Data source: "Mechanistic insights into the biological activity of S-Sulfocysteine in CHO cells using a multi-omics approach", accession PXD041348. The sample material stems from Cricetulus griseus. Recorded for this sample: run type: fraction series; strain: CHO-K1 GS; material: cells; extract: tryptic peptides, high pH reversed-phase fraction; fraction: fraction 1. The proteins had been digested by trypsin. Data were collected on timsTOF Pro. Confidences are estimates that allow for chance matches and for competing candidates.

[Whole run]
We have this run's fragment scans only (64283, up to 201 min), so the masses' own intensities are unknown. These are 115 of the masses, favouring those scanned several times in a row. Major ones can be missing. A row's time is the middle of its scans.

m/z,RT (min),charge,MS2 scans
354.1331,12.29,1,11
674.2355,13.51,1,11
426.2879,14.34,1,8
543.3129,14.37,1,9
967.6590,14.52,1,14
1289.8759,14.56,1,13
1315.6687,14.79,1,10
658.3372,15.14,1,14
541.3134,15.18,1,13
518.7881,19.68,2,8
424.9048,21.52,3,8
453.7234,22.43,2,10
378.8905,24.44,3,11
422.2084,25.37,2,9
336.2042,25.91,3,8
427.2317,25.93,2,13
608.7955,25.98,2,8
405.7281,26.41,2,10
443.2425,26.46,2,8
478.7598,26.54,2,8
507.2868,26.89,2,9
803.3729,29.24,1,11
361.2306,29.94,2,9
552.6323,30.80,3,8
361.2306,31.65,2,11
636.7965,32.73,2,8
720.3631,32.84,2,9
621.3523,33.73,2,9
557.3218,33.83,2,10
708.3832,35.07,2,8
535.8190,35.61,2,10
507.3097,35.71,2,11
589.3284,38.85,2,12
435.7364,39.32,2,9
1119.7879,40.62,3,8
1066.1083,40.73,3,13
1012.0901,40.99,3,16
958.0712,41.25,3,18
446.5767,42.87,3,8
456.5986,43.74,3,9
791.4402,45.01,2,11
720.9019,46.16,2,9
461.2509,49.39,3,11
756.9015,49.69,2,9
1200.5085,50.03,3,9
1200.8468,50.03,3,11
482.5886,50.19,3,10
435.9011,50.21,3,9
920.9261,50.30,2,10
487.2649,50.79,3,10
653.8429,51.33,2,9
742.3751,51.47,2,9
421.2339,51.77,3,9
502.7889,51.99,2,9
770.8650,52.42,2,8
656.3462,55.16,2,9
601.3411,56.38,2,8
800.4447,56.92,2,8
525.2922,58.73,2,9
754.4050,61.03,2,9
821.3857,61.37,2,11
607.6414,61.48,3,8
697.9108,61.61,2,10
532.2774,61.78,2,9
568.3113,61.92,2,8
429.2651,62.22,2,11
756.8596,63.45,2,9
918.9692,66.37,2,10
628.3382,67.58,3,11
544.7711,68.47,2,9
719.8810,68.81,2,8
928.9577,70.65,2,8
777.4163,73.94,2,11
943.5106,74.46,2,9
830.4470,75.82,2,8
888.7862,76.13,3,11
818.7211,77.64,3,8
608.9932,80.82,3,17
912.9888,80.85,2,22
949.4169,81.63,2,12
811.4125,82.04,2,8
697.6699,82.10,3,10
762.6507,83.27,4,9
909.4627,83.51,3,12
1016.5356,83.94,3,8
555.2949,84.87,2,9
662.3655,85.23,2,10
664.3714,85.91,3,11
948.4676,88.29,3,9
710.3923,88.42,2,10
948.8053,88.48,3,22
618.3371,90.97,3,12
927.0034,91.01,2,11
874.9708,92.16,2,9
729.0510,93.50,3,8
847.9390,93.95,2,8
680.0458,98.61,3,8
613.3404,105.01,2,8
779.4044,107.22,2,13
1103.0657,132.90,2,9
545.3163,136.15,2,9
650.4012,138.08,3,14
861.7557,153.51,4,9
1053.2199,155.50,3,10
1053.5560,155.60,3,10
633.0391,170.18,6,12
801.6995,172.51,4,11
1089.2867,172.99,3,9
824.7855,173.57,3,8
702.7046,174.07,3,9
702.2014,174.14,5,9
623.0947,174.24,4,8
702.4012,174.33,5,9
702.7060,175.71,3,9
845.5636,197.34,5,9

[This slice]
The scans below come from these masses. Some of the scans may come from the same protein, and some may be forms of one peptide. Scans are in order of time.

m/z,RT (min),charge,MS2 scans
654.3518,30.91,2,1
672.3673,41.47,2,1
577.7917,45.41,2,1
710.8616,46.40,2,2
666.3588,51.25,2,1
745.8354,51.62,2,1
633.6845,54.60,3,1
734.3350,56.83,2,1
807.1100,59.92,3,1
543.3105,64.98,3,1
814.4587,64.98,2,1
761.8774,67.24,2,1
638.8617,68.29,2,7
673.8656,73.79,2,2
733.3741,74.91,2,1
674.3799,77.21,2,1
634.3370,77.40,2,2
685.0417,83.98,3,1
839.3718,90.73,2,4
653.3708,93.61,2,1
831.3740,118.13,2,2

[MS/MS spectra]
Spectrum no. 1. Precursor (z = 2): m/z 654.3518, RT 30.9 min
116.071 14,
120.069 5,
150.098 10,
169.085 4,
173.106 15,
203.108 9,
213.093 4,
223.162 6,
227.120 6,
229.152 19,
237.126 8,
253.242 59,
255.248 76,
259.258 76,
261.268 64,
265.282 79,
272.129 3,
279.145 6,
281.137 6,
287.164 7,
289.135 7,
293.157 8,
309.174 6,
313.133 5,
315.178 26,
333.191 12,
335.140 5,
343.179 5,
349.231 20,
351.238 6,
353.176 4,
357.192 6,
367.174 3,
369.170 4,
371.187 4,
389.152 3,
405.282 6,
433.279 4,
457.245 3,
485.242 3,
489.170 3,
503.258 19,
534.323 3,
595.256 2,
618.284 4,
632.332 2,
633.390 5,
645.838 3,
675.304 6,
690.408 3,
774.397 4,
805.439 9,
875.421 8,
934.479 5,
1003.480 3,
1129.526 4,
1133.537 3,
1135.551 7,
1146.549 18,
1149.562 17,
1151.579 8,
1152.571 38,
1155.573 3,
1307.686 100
Peptide call: [TMTpro]-QTVGDEQAR (0.90)
What each peak is:
- 503.258: y4
- 618.284: y5
- 675.304: y6
- 875.421: y8
- 534.323: b2
- 633.390: b3
- 690.408: b4
- 805.439: b5
- 934.479: b6
- 357.192: y3-NH3
- 485.242: y4-H2O
- 405.282: a1
- 645.838: p-NH3++
- 1307.686: p

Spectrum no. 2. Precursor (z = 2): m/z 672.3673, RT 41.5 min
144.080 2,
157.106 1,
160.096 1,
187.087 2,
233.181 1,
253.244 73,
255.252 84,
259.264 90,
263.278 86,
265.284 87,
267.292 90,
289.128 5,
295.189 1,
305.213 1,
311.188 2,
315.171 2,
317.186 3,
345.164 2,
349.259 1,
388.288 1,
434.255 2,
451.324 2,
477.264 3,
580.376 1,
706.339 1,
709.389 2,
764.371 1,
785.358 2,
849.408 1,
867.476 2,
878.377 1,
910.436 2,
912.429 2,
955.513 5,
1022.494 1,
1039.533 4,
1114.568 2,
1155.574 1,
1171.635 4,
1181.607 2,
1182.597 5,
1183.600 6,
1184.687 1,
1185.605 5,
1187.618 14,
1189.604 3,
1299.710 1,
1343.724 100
Peptide call: [TMTpro]-GDTGEEK[TMTpro] (0.90)
What each peak is:
- 451.324: y1
- 867.476: y5
- 477.264: b2
- 764.371: b5
- 1343.724: p
- 305.213: tag ion

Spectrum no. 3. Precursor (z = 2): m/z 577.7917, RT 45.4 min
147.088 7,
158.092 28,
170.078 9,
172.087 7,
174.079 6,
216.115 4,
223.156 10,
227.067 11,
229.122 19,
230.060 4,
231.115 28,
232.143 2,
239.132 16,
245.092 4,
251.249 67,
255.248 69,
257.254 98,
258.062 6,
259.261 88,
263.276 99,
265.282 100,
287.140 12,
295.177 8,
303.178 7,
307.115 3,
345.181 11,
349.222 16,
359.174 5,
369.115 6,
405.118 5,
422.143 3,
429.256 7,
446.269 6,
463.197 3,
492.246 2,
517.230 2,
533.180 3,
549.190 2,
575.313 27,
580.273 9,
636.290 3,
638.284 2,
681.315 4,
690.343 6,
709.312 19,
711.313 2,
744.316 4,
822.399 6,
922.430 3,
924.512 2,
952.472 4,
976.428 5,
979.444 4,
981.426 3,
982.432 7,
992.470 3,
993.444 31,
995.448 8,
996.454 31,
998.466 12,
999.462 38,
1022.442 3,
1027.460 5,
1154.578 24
Peptide call: [TMTpro]-C[Carbamidomethyl]DEITGR (0.75)
What each peak is:
- 232.143: y2
- 446.269: y4
- 575.313: y5
- 690.343: y6
- 580.273: b2
- 709.312: b3
- 822.399: b4
- 158.092: y1-NH3
- 681.315: a3
- 1154.578: p

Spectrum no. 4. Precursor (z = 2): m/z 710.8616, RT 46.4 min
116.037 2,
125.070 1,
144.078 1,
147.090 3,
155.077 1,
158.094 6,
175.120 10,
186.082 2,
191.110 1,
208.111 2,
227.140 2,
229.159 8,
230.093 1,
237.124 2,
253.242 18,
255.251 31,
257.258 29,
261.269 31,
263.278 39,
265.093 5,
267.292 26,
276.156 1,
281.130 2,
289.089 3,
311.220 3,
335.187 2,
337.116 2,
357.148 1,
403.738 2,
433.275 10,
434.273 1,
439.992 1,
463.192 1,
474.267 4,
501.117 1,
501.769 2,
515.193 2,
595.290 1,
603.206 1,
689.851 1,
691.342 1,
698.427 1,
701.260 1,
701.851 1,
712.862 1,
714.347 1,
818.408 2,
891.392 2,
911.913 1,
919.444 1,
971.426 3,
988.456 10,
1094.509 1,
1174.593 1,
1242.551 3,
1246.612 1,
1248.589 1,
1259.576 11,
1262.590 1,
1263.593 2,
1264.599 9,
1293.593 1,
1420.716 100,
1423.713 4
Peptide call: [TMTpro]-QPC[Carbamidomethyl]QEGELR (0.90)
What each peak is:
- 175.120: y1
- 474.267: y4
- 988.456: y8
- 433.275: b1
- 1246.612: b8
- 158.094: y1-NH3
- 714.347: y6-NH3
- 971.426: y8-NH3
- 1420.716: p

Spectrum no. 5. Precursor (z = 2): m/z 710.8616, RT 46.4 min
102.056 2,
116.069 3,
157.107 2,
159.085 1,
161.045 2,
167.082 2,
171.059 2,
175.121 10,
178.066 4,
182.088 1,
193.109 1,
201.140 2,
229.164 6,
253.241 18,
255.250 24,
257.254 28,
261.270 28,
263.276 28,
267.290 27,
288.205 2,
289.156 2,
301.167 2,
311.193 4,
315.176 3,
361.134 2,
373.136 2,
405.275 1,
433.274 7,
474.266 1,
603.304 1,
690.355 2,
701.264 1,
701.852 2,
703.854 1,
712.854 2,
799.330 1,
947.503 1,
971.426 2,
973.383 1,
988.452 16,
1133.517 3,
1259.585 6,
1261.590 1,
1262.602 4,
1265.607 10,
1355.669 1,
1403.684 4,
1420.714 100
The same precursor as scan 4 and at about the same time. Shared peaks include that scan's b1, y1, y4 and y8.
Peptide call: [TMTpro]-QPC[Carbamidomethyl]QEGELR (0.90)
What each peak is:
- 175.121: y1
- 288.205: y2
- 474.266: y4
- 603.304: y5
- 988.452: y8
- 433.274: b1
- 690.355: b3
- 1133.517: b7
- 157.107: y1-H2O
- 971.426: y8-NH3
- 405.275: a1
- 701.852: p-H2O++
- 1420.714: p
- 102.056: imm(E)

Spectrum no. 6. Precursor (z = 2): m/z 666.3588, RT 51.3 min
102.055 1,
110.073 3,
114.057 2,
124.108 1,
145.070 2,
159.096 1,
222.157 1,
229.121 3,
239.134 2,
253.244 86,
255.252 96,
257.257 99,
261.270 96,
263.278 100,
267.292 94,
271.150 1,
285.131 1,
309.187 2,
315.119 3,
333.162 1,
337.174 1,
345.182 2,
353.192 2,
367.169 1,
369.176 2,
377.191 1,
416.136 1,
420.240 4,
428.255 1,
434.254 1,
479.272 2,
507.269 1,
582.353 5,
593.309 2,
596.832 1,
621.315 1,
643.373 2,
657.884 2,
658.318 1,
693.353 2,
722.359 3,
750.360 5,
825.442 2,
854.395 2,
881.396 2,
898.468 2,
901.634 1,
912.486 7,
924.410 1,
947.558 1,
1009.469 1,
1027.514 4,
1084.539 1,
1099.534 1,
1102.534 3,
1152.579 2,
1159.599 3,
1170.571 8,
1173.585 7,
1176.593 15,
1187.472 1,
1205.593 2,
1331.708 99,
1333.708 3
Peptide call: [TMTpro]-DSGGEMK[TMTpro] (0.90)
What each peak is:
- 582.353: y2
- 825.442: y5
- 912.486: y6
- 420.240: b1
- 507.269: b2
- 621.315: b4
- 750.360: b5
- 881.396: b6
- 479.272: a2
- 722.359: a5
- 1331.708: p
- 102.055: imm(E)

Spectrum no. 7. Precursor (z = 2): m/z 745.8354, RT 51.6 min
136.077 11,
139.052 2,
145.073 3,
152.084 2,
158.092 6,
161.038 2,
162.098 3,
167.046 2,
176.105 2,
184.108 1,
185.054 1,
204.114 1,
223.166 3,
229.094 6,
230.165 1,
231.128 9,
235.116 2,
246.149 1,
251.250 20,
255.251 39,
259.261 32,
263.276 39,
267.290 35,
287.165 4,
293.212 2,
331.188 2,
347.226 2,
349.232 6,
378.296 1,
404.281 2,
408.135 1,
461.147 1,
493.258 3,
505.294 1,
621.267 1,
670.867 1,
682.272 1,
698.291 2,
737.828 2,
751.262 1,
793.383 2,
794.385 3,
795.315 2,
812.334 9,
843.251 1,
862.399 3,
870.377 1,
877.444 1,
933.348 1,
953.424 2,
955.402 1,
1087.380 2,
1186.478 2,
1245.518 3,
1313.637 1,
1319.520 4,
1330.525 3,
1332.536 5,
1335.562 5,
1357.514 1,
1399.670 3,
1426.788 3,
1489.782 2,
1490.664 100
Peptide call: [TMTpro]-VC[Carbamidomethyl]DNC[Carbamidomethyl]YEAR (0.90)
What each peak is:
- 698.291: y5
- 812.334: y6
- 1087.380: y8
- 404.281: b1
- 793.383: b4
- 1245.518: b7
- 158.092: y1-NH3
- 795.315: y6-NH3
- 1490.664: p
- 136.077: imm(Y)

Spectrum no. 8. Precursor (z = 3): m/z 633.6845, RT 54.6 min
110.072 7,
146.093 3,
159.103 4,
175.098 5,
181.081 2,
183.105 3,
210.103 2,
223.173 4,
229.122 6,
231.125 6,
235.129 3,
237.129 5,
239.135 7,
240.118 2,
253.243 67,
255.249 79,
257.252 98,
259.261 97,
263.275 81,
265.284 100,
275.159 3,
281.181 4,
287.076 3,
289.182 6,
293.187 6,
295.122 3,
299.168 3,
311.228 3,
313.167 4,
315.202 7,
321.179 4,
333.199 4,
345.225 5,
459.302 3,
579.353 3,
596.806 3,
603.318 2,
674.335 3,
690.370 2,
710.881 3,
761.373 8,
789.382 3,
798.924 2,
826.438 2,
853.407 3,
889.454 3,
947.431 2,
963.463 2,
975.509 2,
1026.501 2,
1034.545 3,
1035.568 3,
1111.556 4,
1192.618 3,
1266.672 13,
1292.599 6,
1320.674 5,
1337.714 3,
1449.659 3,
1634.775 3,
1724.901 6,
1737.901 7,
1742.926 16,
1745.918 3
Peptide call: [TMTpro]-DRDSLTAEQQK[TMTpro] (0.60)
What each peak is:
- 1192.618: b8
- 596.806: b8++
- 1320.674: b9
- 674.335: b3-NH3
- 761.373: b4-NH3
- 975.509: b6-NH3

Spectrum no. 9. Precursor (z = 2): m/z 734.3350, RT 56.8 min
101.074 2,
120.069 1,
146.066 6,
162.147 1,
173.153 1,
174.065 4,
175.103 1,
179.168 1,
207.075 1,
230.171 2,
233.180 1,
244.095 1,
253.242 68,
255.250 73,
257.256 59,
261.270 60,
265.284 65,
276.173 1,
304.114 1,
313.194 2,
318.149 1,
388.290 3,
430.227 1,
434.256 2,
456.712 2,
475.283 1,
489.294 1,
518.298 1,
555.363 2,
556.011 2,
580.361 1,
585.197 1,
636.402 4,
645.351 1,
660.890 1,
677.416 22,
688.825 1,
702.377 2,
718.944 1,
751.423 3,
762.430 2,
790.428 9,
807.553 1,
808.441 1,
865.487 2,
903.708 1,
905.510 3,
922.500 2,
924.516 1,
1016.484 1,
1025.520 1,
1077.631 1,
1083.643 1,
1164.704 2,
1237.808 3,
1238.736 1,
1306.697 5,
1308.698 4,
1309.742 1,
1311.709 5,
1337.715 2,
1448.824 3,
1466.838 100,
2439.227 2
Peptide call: [Acetyl]-MDQEGGGDGQK[TMTpro] (0.90)
What each peak is:
- 636.402: y3
- 751.423: y4
- 808.441: y5
- 865.487: y6
- 922.500: y7
- 790.428: y5-H2O
- 585.197: b5-H2O
- 146.066: a1

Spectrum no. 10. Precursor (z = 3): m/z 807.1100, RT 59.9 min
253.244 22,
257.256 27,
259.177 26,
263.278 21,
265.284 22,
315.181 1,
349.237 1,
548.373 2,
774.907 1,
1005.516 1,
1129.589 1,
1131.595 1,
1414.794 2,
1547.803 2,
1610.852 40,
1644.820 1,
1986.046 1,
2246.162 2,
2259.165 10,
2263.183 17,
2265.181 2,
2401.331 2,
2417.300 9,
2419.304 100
Peptide call: [TMTpro]-ESVQQEPEREQVQPK[TMTpro] (0.90)
What each peak is:
- 548.373: y2
- 1414.794: y9
- 1986.046: y14
- 1005.516: b6
- 1644.820: b11
- 2419.304: p

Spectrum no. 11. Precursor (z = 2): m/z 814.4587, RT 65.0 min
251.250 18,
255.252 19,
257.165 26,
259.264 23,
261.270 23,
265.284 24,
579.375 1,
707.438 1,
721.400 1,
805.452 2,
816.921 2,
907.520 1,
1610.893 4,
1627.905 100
Peptide call: [TMTpro]-DSLTAEQQK[TMTpro] (0.90)
What each peak is:
- 579.375: y2
- 707.438: y3
- 907.520: y5
- 721.400: b4
- 805.452: p-H2O++
- 1627.905: p

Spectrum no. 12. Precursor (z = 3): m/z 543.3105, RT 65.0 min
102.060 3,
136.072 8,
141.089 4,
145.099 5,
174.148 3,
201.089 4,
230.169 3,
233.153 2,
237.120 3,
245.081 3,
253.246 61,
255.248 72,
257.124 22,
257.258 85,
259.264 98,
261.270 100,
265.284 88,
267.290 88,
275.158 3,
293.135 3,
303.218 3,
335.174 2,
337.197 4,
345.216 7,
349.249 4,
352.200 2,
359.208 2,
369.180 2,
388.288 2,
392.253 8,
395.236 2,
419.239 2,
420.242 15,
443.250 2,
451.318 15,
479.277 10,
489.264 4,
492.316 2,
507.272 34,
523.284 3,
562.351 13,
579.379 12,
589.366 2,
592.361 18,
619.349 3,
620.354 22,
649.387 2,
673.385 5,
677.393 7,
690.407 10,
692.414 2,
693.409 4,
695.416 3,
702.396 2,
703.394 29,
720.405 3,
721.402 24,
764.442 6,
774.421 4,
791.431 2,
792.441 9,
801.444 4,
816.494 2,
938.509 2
Peptide call: [TMTpro]-DSLTAEQQK[TMTpro] (0.99)
What each peak is:
- 451.318: y1
- 579.379: y2
- 420.242: b1
- 507.272: b2
- 620.354: b3
- 721.402: b4
- 792.441: b5
- 562.351: y2-NH3
- 690.407: y3-NH3
- 489.264: b2-H2O
- 703.394: b4-H2O
- 774.421: b5-H2O
- 479.277: a2
- 592.361: a3
- 693.409: a4
- 764.442: a5

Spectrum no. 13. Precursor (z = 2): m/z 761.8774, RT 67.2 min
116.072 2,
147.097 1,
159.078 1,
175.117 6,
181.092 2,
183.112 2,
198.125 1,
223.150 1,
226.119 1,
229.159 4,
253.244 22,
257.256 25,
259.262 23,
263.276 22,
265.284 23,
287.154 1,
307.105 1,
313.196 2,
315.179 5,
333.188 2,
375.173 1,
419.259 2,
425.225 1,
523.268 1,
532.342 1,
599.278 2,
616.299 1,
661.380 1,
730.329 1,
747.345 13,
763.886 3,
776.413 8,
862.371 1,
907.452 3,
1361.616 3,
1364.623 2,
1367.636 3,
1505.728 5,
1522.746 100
Peptide call: [TMTpro]-NIEDMPQESR (0.90)
What each peak is:
- 175.117: y1
- 616.299: y5
- 747.345: y6
- 862.371: y7
- 419.259: b1
- 532.342: b2
- 661.380: b3
- 776.413: b4
- 907.452: b5
- 599.278: y5-NH3
- 730.329: y6-NH3
- 1522.746: p

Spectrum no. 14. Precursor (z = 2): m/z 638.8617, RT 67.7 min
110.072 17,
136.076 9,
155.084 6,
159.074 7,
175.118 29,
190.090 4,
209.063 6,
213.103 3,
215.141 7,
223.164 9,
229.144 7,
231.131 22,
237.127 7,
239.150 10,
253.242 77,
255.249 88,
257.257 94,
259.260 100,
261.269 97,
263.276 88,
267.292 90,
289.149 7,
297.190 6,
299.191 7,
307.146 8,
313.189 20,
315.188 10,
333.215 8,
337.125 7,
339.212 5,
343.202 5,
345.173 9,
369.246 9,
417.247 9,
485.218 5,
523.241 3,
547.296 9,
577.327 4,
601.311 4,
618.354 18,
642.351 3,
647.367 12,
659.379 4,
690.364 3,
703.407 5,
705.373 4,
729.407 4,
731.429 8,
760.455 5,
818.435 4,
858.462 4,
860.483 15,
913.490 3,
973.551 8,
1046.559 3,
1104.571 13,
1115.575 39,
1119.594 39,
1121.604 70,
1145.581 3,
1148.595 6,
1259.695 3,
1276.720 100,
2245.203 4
Peptide call: [TMTpro]-NQALELER (0.90)
What each peak is:
- 175.118: y1
- 417.247: y3
- 659.379: y5
- 858.462: y7
- 618.354: b3
- 731.429: b4
- 860.483: b5
- 973.551: b6
- 642.351: y5-NH3
- 1276.720: p

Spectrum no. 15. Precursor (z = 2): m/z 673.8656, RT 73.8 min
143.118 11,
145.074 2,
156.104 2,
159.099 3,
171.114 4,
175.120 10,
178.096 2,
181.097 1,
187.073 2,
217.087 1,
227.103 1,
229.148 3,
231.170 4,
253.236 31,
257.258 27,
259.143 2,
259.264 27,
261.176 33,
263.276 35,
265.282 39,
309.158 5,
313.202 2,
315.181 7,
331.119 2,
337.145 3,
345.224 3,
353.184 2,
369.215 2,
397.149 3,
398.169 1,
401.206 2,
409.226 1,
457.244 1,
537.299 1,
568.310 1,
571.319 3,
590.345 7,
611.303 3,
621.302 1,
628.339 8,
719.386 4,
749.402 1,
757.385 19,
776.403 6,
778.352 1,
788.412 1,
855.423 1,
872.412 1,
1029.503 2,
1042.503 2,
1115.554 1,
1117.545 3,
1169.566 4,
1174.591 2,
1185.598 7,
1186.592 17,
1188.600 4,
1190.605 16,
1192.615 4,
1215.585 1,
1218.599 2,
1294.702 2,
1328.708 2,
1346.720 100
Peptide call: [TMTpro]-GIDEGPEGLR (0.90)
What each peak is:
- 175.120: y1
- 345.224: y3
- 571.319: y5
- 628.339: y6
- 757.385: y7
- 872.412: y8
- 590.345: b3
- 719.386: b4
- 776.403: b5
- 457.244: y4-NH3
- 611.303: y6-NH3
- 1346.720: p

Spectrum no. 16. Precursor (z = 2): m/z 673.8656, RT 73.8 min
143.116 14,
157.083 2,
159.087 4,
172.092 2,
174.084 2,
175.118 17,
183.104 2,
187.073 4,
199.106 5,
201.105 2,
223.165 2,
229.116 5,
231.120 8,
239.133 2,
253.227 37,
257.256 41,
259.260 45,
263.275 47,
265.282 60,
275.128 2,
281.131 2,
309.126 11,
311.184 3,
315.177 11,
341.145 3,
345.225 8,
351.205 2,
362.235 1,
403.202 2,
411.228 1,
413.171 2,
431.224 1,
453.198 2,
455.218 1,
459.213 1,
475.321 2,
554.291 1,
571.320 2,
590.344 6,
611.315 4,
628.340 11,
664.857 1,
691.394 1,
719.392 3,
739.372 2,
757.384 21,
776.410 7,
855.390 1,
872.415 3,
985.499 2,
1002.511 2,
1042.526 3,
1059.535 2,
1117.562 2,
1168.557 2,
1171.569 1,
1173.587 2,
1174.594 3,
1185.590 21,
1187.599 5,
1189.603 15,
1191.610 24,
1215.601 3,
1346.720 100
Same precursor as scan 15 and at about the same time. The peaks in common include scan 15's b4, b5, y1, y3, y5, y6, y7 and y8.
Peptide call: [TMTpro]-GIDEGPEGLR (0.99)
What each peak is:
- 175.118: y1
- 345.225: y3
- 571.320: y5
- 628.340: y6
- 757.384: y7
- 872.415: y8
- 985.499: y9
- 362.235: b1
- 475.321: b2
- 590.344: b3
- 719.392: b4
- 776.410: b5
- 1002.511: b7
- 1059.535: b8
- 554.291: y5-NH3
- 611.315: y6-NH3
- 739.372: y7-H2O
- 855.390: y8-NH3
- 691.394: a4
- 664.857: p-H2O++
- 1346.720: p

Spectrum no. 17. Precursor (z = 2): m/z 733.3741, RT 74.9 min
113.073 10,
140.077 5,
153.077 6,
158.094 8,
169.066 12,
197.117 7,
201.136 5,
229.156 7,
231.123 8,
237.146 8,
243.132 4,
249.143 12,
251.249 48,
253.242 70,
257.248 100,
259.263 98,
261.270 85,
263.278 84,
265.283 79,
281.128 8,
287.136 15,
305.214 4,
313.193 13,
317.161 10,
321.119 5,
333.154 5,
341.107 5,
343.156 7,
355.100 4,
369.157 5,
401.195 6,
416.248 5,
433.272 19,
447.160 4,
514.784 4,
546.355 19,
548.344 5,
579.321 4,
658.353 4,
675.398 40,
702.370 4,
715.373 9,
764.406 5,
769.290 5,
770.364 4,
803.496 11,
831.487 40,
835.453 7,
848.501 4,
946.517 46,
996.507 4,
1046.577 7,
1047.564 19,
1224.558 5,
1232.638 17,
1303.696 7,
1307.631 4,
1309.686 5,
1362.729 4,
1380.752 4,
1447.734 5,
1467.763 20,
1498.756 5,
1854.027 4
Peptide call: [TMTpro]-QLEGVDTQGTN (0.99)
What each peak is:
- 433.272: b1
- 546.355: b2
- 675.398: b3
- 831.487: b5
- 946.517: b6
- 1047.564: b7
- 1232.638: b9
- 803.496: a5
- 305.214: tag ion

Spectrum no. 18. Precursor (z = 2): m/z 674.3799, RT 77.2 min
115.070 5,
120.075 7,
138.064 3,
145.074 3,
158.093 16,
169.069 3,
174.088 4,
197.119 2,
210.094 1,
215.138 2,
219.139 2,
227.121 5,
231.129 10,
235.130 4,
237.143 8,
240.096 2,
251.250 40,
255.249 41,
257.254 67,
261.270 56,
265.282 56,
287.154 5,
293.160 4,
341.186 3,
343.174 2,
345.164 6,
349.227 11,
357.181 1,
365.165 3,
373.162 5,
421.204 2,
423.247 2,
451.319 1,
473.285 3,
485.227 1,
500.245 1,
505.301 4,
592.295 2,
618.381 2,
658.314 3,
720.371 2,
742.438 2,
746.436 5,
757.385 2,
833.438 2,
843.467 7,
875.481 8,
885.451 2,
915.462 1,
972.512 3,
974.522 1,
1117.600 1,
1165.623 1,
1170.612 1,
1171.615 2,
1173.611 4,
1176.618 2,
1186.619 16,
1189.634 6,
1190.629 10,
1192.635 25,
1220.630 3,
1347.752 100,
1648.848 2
Peptide call: [TMTpro]-AELQELNAR (0.90)
What each peak is:
- 473.285: y4
- 237.143: y4++
- 843.467: y7
- 972.512: y8
- 505.301: b2
- 618.381: b3
- 746.436: b4
- 875.481: b5
- 158.093: y1-NH3
- 343.174: y3-NH3
- 357.181: y6-NH3++
- 1347.752: p

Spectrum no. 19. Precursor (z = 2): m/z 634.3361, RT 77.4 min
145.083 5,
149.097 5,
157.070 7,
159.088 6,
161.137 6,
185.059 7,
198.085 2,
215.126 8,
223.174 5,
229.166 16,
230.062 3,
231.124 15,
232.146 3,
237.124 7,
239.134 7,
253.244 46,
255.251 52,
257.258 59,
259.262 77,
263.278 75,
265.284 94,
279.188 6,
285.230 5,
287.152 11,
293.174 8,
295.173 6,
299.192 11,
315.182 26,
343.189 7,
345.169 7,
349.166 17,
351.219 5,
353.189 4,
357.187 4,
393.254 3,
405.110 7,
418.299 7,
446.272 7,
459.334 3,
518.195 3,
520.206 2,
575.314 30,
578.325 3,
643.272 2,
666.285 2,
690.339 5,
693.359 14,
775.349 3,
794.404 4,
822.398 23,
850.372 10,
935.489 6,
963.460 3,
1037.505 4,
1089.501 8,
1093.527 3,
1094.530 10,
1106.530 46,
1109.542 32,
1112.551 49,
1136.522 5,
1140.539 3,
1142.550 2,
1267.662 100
Peptide call: [TMTpro]-IC[Carbamidomethyl]DEITGR (0.90)
What each peak is:
- 446.272: y4
- 575.314: y5
- 690.339: y6
- 850.372: y7
- 418.299: b1
- 578.325: b2
- 693.359: b3
- 822.398: b4
- 935.489: b5
- 315.182: y3-H2O
- 215.126: y4-NH3++
- 794.404: a4
- 1267.662: p

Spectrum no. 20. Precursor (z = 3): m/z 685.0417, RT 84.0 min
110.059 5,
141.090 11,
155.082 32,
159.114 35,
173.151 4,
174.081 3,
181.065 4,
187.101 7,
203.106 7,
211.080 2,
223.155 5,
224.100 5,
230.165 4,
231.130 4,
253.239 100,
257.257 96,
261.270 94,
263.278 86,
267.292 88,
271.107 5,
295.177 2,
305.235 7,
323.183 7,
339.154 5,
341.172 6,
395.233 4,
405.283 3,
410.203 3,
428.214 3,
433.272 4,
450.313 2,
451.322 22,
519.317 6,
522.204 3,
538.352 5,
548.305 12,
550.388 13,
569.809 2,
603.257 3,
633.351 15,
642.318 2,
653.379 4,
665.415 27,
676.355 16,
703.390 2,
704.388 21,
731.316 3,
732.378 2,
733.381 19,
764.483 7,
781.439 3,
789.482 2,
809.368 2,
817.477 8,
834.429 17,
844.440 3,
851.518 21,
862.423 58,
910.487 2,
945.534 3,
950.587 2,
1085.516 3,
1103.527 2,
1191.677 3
Peptide call: [TMTpro]-QDQGEPGSVSVDVK[TMTpro] (0.99)
What each peak is:
- 451.322: y1
- 550.388: y2
- 665.415: y3
- 764.483: y4
- 851.518: y5
- 950.587: y6
- 519.317: y7++
- 1191.677: y9
- 433.272: b1
- 548.305: b2
- 676.355: b3
- 733.381: b4
- 862.423: b5
- 1103.527: b8
- 1085.516: b8-H2O
- 405.283: a1
- 834.429: a5
- 428.214: internal-PGSVS

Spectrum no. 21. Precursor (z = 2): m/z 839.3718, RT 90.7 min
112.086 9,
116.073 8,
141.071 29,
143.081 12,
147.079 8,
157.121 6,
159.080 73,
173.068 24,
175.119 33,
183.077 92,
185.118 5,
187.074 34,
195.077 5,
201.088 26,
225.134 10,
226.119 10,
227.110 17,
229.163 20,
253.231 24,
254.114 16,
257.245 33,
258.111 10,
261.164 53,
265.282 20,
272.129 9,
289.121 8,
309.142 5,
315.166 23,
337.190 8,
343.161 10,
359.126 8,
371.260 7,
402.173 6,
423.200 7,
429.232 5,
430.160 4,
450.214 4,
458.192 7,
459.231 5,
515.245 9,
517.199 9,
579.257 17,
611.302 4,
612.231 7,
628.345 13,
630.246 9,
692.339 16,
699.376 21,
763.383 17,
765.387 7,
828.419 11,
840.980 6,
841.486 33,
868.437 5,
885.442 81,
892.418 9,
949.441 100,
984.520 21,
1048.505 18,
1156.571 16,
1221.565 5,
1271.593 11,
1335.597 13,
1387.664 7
Peptide call: [Acetyl]-ASAADGDVGEALEQM[Oxidation]R (0.99)
What each peak is:
- 175.119: y1
- 450.214: y3
- 579.257: y4
- 692.339: y5
- 763.383: y6
- 892.418: y7
- 949.441: y8
- 1048.505: y9
- 1335.597: y12
- 201.088: b2
- 272.129: b3
- 343.161: b4
- 458.192: b5
- 630.246: b7
- 628.345: y5-CH4SO
- 699.376: y6-CH4SO
- 828.419: y7-CH4SO
- 885.442: y8-CH4SO
- 984.520: y9-CH4SO
- 1271.593: y12-CH4SO
- 183.077: b2-H2O
- 254.114: b3-H2O
- 612.231: b7-H2O
- 315.166: a4
- 258.111: internal-AAD
- 112.086: imm(R-NH3)

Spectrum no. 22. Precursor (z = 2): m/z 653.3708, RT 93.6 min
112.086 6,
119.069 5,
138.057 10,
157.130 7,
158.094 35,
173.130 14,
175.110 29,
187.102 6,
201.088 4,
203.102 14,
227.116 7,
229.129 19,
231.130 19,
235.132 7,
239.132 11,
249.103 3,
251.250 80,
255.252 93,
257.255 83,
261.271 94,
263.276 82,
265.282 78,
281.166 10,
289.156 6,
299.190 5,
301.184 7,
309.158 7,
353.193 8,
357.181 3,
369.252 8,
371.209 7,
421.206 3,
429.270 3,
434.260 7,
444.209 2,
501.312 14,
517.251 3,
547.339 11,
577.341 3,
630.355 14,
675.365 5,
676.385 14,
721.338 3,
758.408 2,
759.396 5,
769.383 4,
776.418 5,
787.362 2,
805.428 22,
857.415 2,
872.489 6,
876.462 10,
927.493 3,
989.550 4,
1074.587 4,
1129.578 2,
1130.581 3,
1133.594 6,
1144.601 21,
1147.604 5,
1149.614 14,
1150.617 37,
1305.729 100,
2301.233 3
Peptide call: [TMTpro]-ELEEALAAR (0.90)
What each peak is:
- 501.312: y5
- 630.355: y6
- 759.396: y7
- 872.489: y8
- 434.260: b1
- 547.339: b2
- 676.385: b3
- 805.428: b4
- 876.462: b5
- 989.550: b6
- 158.094: y1-NH3
- 229.129: y2-NH3
- 1305.729: p
- 112.086: imm(R-NH3)

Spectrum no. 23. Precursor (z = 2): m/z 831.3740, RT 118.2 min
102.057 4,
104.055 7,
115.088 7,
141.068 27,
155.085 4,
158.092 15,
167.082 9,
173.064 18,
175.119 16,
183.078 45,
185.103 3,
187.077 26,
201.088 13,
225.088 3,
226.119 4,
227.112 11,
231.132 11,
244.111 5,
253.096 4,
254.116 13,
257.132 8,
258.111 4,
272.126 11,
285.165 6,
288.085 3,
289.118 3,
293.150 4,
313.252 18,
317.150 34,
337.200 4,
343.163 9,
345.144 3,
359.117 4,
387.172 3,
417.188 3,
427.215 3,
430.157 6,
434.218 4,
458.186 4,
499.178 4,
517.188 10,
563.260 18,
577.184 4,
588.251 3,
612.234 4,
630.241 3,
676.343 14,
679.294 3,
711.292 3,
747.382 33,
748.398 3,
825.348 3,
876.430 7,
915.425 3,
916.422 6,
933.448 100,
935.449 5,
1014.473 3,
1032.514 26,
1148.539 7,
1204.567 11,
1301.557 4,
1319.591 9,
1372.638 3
Against scan 21, the neutral mass is about 16.00 Da lighter. Recurring here: that scan's b2, b3, b4, b5, b7 and y1. Shifted by that mass: that scan's y3 to 434.218, y4 to 563.260, y5 to 676.343, y6 to 747.382, y7 to 876.430.
Peptide call: [Acetyl]-ASAADGDVGEALEQMR (0.99)
What each peak is:
- 175.119: y1
- 434.218: y3
- 563.260: y4
- 676.343: y5
- 747.382: y6
- 876.430: y7
- 933.448: y8
- 1032.514: y9
- 1204.567: y11
- 1319.591: y12
- 201.088: b2
- 272.126: b3
- 343.163: b4
- 458.186: b5
- 630.241: b7
- 158.092: y1-NH3
- 417.188: y3-NH3
- 915.425: y8-H2O
- 916.422: y8-NH3
- 1372.638: y13-H2O
- 183.078: b2-H2O
- 254.116: b3-H2O
- 612.234: b7-H2O
- 711.292: b8-H2O
- 258.111: internal-EQ
- 288.085: internal-DGD
- 359.117: internal-ADGD
- 104.055: imm(M)

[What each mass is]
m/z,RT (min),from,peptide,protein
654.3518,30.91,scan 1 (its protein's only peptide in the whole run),[TMTpro]-QTVGDEQAR,Parg (rests on one peptide)
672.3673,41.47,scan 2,[TMTpro]-GDTGEEK[TMTpro],Synm
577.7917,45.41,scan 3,[TMTpro]-C[Carbamidomethyl]DEITGR (uncertain),"Gpd1l, if the peptide is right"
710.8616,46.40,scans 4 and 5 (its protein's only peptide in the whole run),[TMTpro]-QPC[Carbamidomethyl]QEGELR,Cd320 (rests on one peptide)
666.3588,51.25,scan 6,[TMTpro]-DSGGEMK[TMTpro],Gopc
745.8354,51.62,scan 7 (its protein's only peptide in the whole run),[TMTpro]-VC[Carbamidomethyl]DNC[Carbamidomethyl]YEAR,Zfyve1 (rests on one peptide)
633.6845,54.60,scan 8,[TMTpro]-DRDSLTAEQQK[TMTpro] (uncertain),"Lysophospholipid acyltransferase 5 (G3GUQ8), if the peptide is right"
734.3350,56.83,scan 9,[Acetyl]-MDQEGGGDGQK[TMTpro],Setd1a
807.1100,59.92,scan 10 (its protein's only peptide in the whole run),[TMTpro]-ESVQQEPEREQVQPK[TMTpro],Ube2e2 (rests on one peptide)
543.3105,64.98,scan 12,[TMTpro]-DSLTAEQQK[TMTpro],Lysophospholipid acyltransferase 5 (G3GUQ8)
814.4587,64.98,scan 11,[TMTpro]-DSLTAEQQK[TMTpro],Lysophospholipid acyltransferase 5 (G3GUQ8)
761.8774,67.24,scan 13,[TMTpro]-NIEDMPQESR,Synm
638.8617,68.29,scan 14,[TMTpro]-NQALELER,Synm
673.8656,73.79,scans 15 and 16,[TMTpro]-GIDEGPEGLR,Gpd1l
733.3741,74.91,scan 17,[TMTpro]-QLEGVDTQGTN,Setd1a
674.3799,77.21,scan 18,[TMTpro]-AELQELNAR,Synm
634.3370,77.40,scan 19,[TMTpro]-IC[Carbamidomethyl]DEITGR,Gpd1l
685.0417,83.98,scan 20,[TMTpro]-QDQGEPGSVSVDVK[TMTpro],Synm
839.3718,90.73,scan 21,[Acetyl]-ASAADGDVGEALEQM[Oxidation]R,Lysophospholipid acyltransferase 5 (G3GUQ8)
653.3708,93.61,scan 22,[TMTpro]-ELEEALAAR,Synm
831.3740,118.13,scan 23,[Acetyl]-ASAADGDVGEALEQMR,Lysophospholipid acyltransferase 5 (G3GUQ8)

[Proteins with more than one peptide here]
- Scans 2, 13, 14, 18, 20 and 22: 6 peptides of Synemin isoform X2 (Synm, A0A061IFD4). These scans cover residues 13-21, 119-127, 239-246, 329-338, 881-887 and 974-987 of its 1545 residues.
- Scans 9 and 17: 2 peptides of [histone H3]-lysine(4) N-methyltransferase (Setd1a, A0A9J7JHN1). These scans cover residues 1-11 and 1536-1546 of its 1723 residues.
- Scans 11, 12, 21 and 23: 2 peptides of Lysophospholipid acyltransferase 5 (I79_001429, G3GUQ8). These scans cover residues 2-17 and 108-116 of its 500 residues. Scan 8 may belong here too.
- Scans 15, 16 and 19: 2 peptides of Glycerol-3-phosphate dehydrogenase [NAD(+)] (Gpd1l, A0A8C2QIW2). These scans cover residues 103-110 and 123-132 of its 351 residues. Scan 3 may belong here too.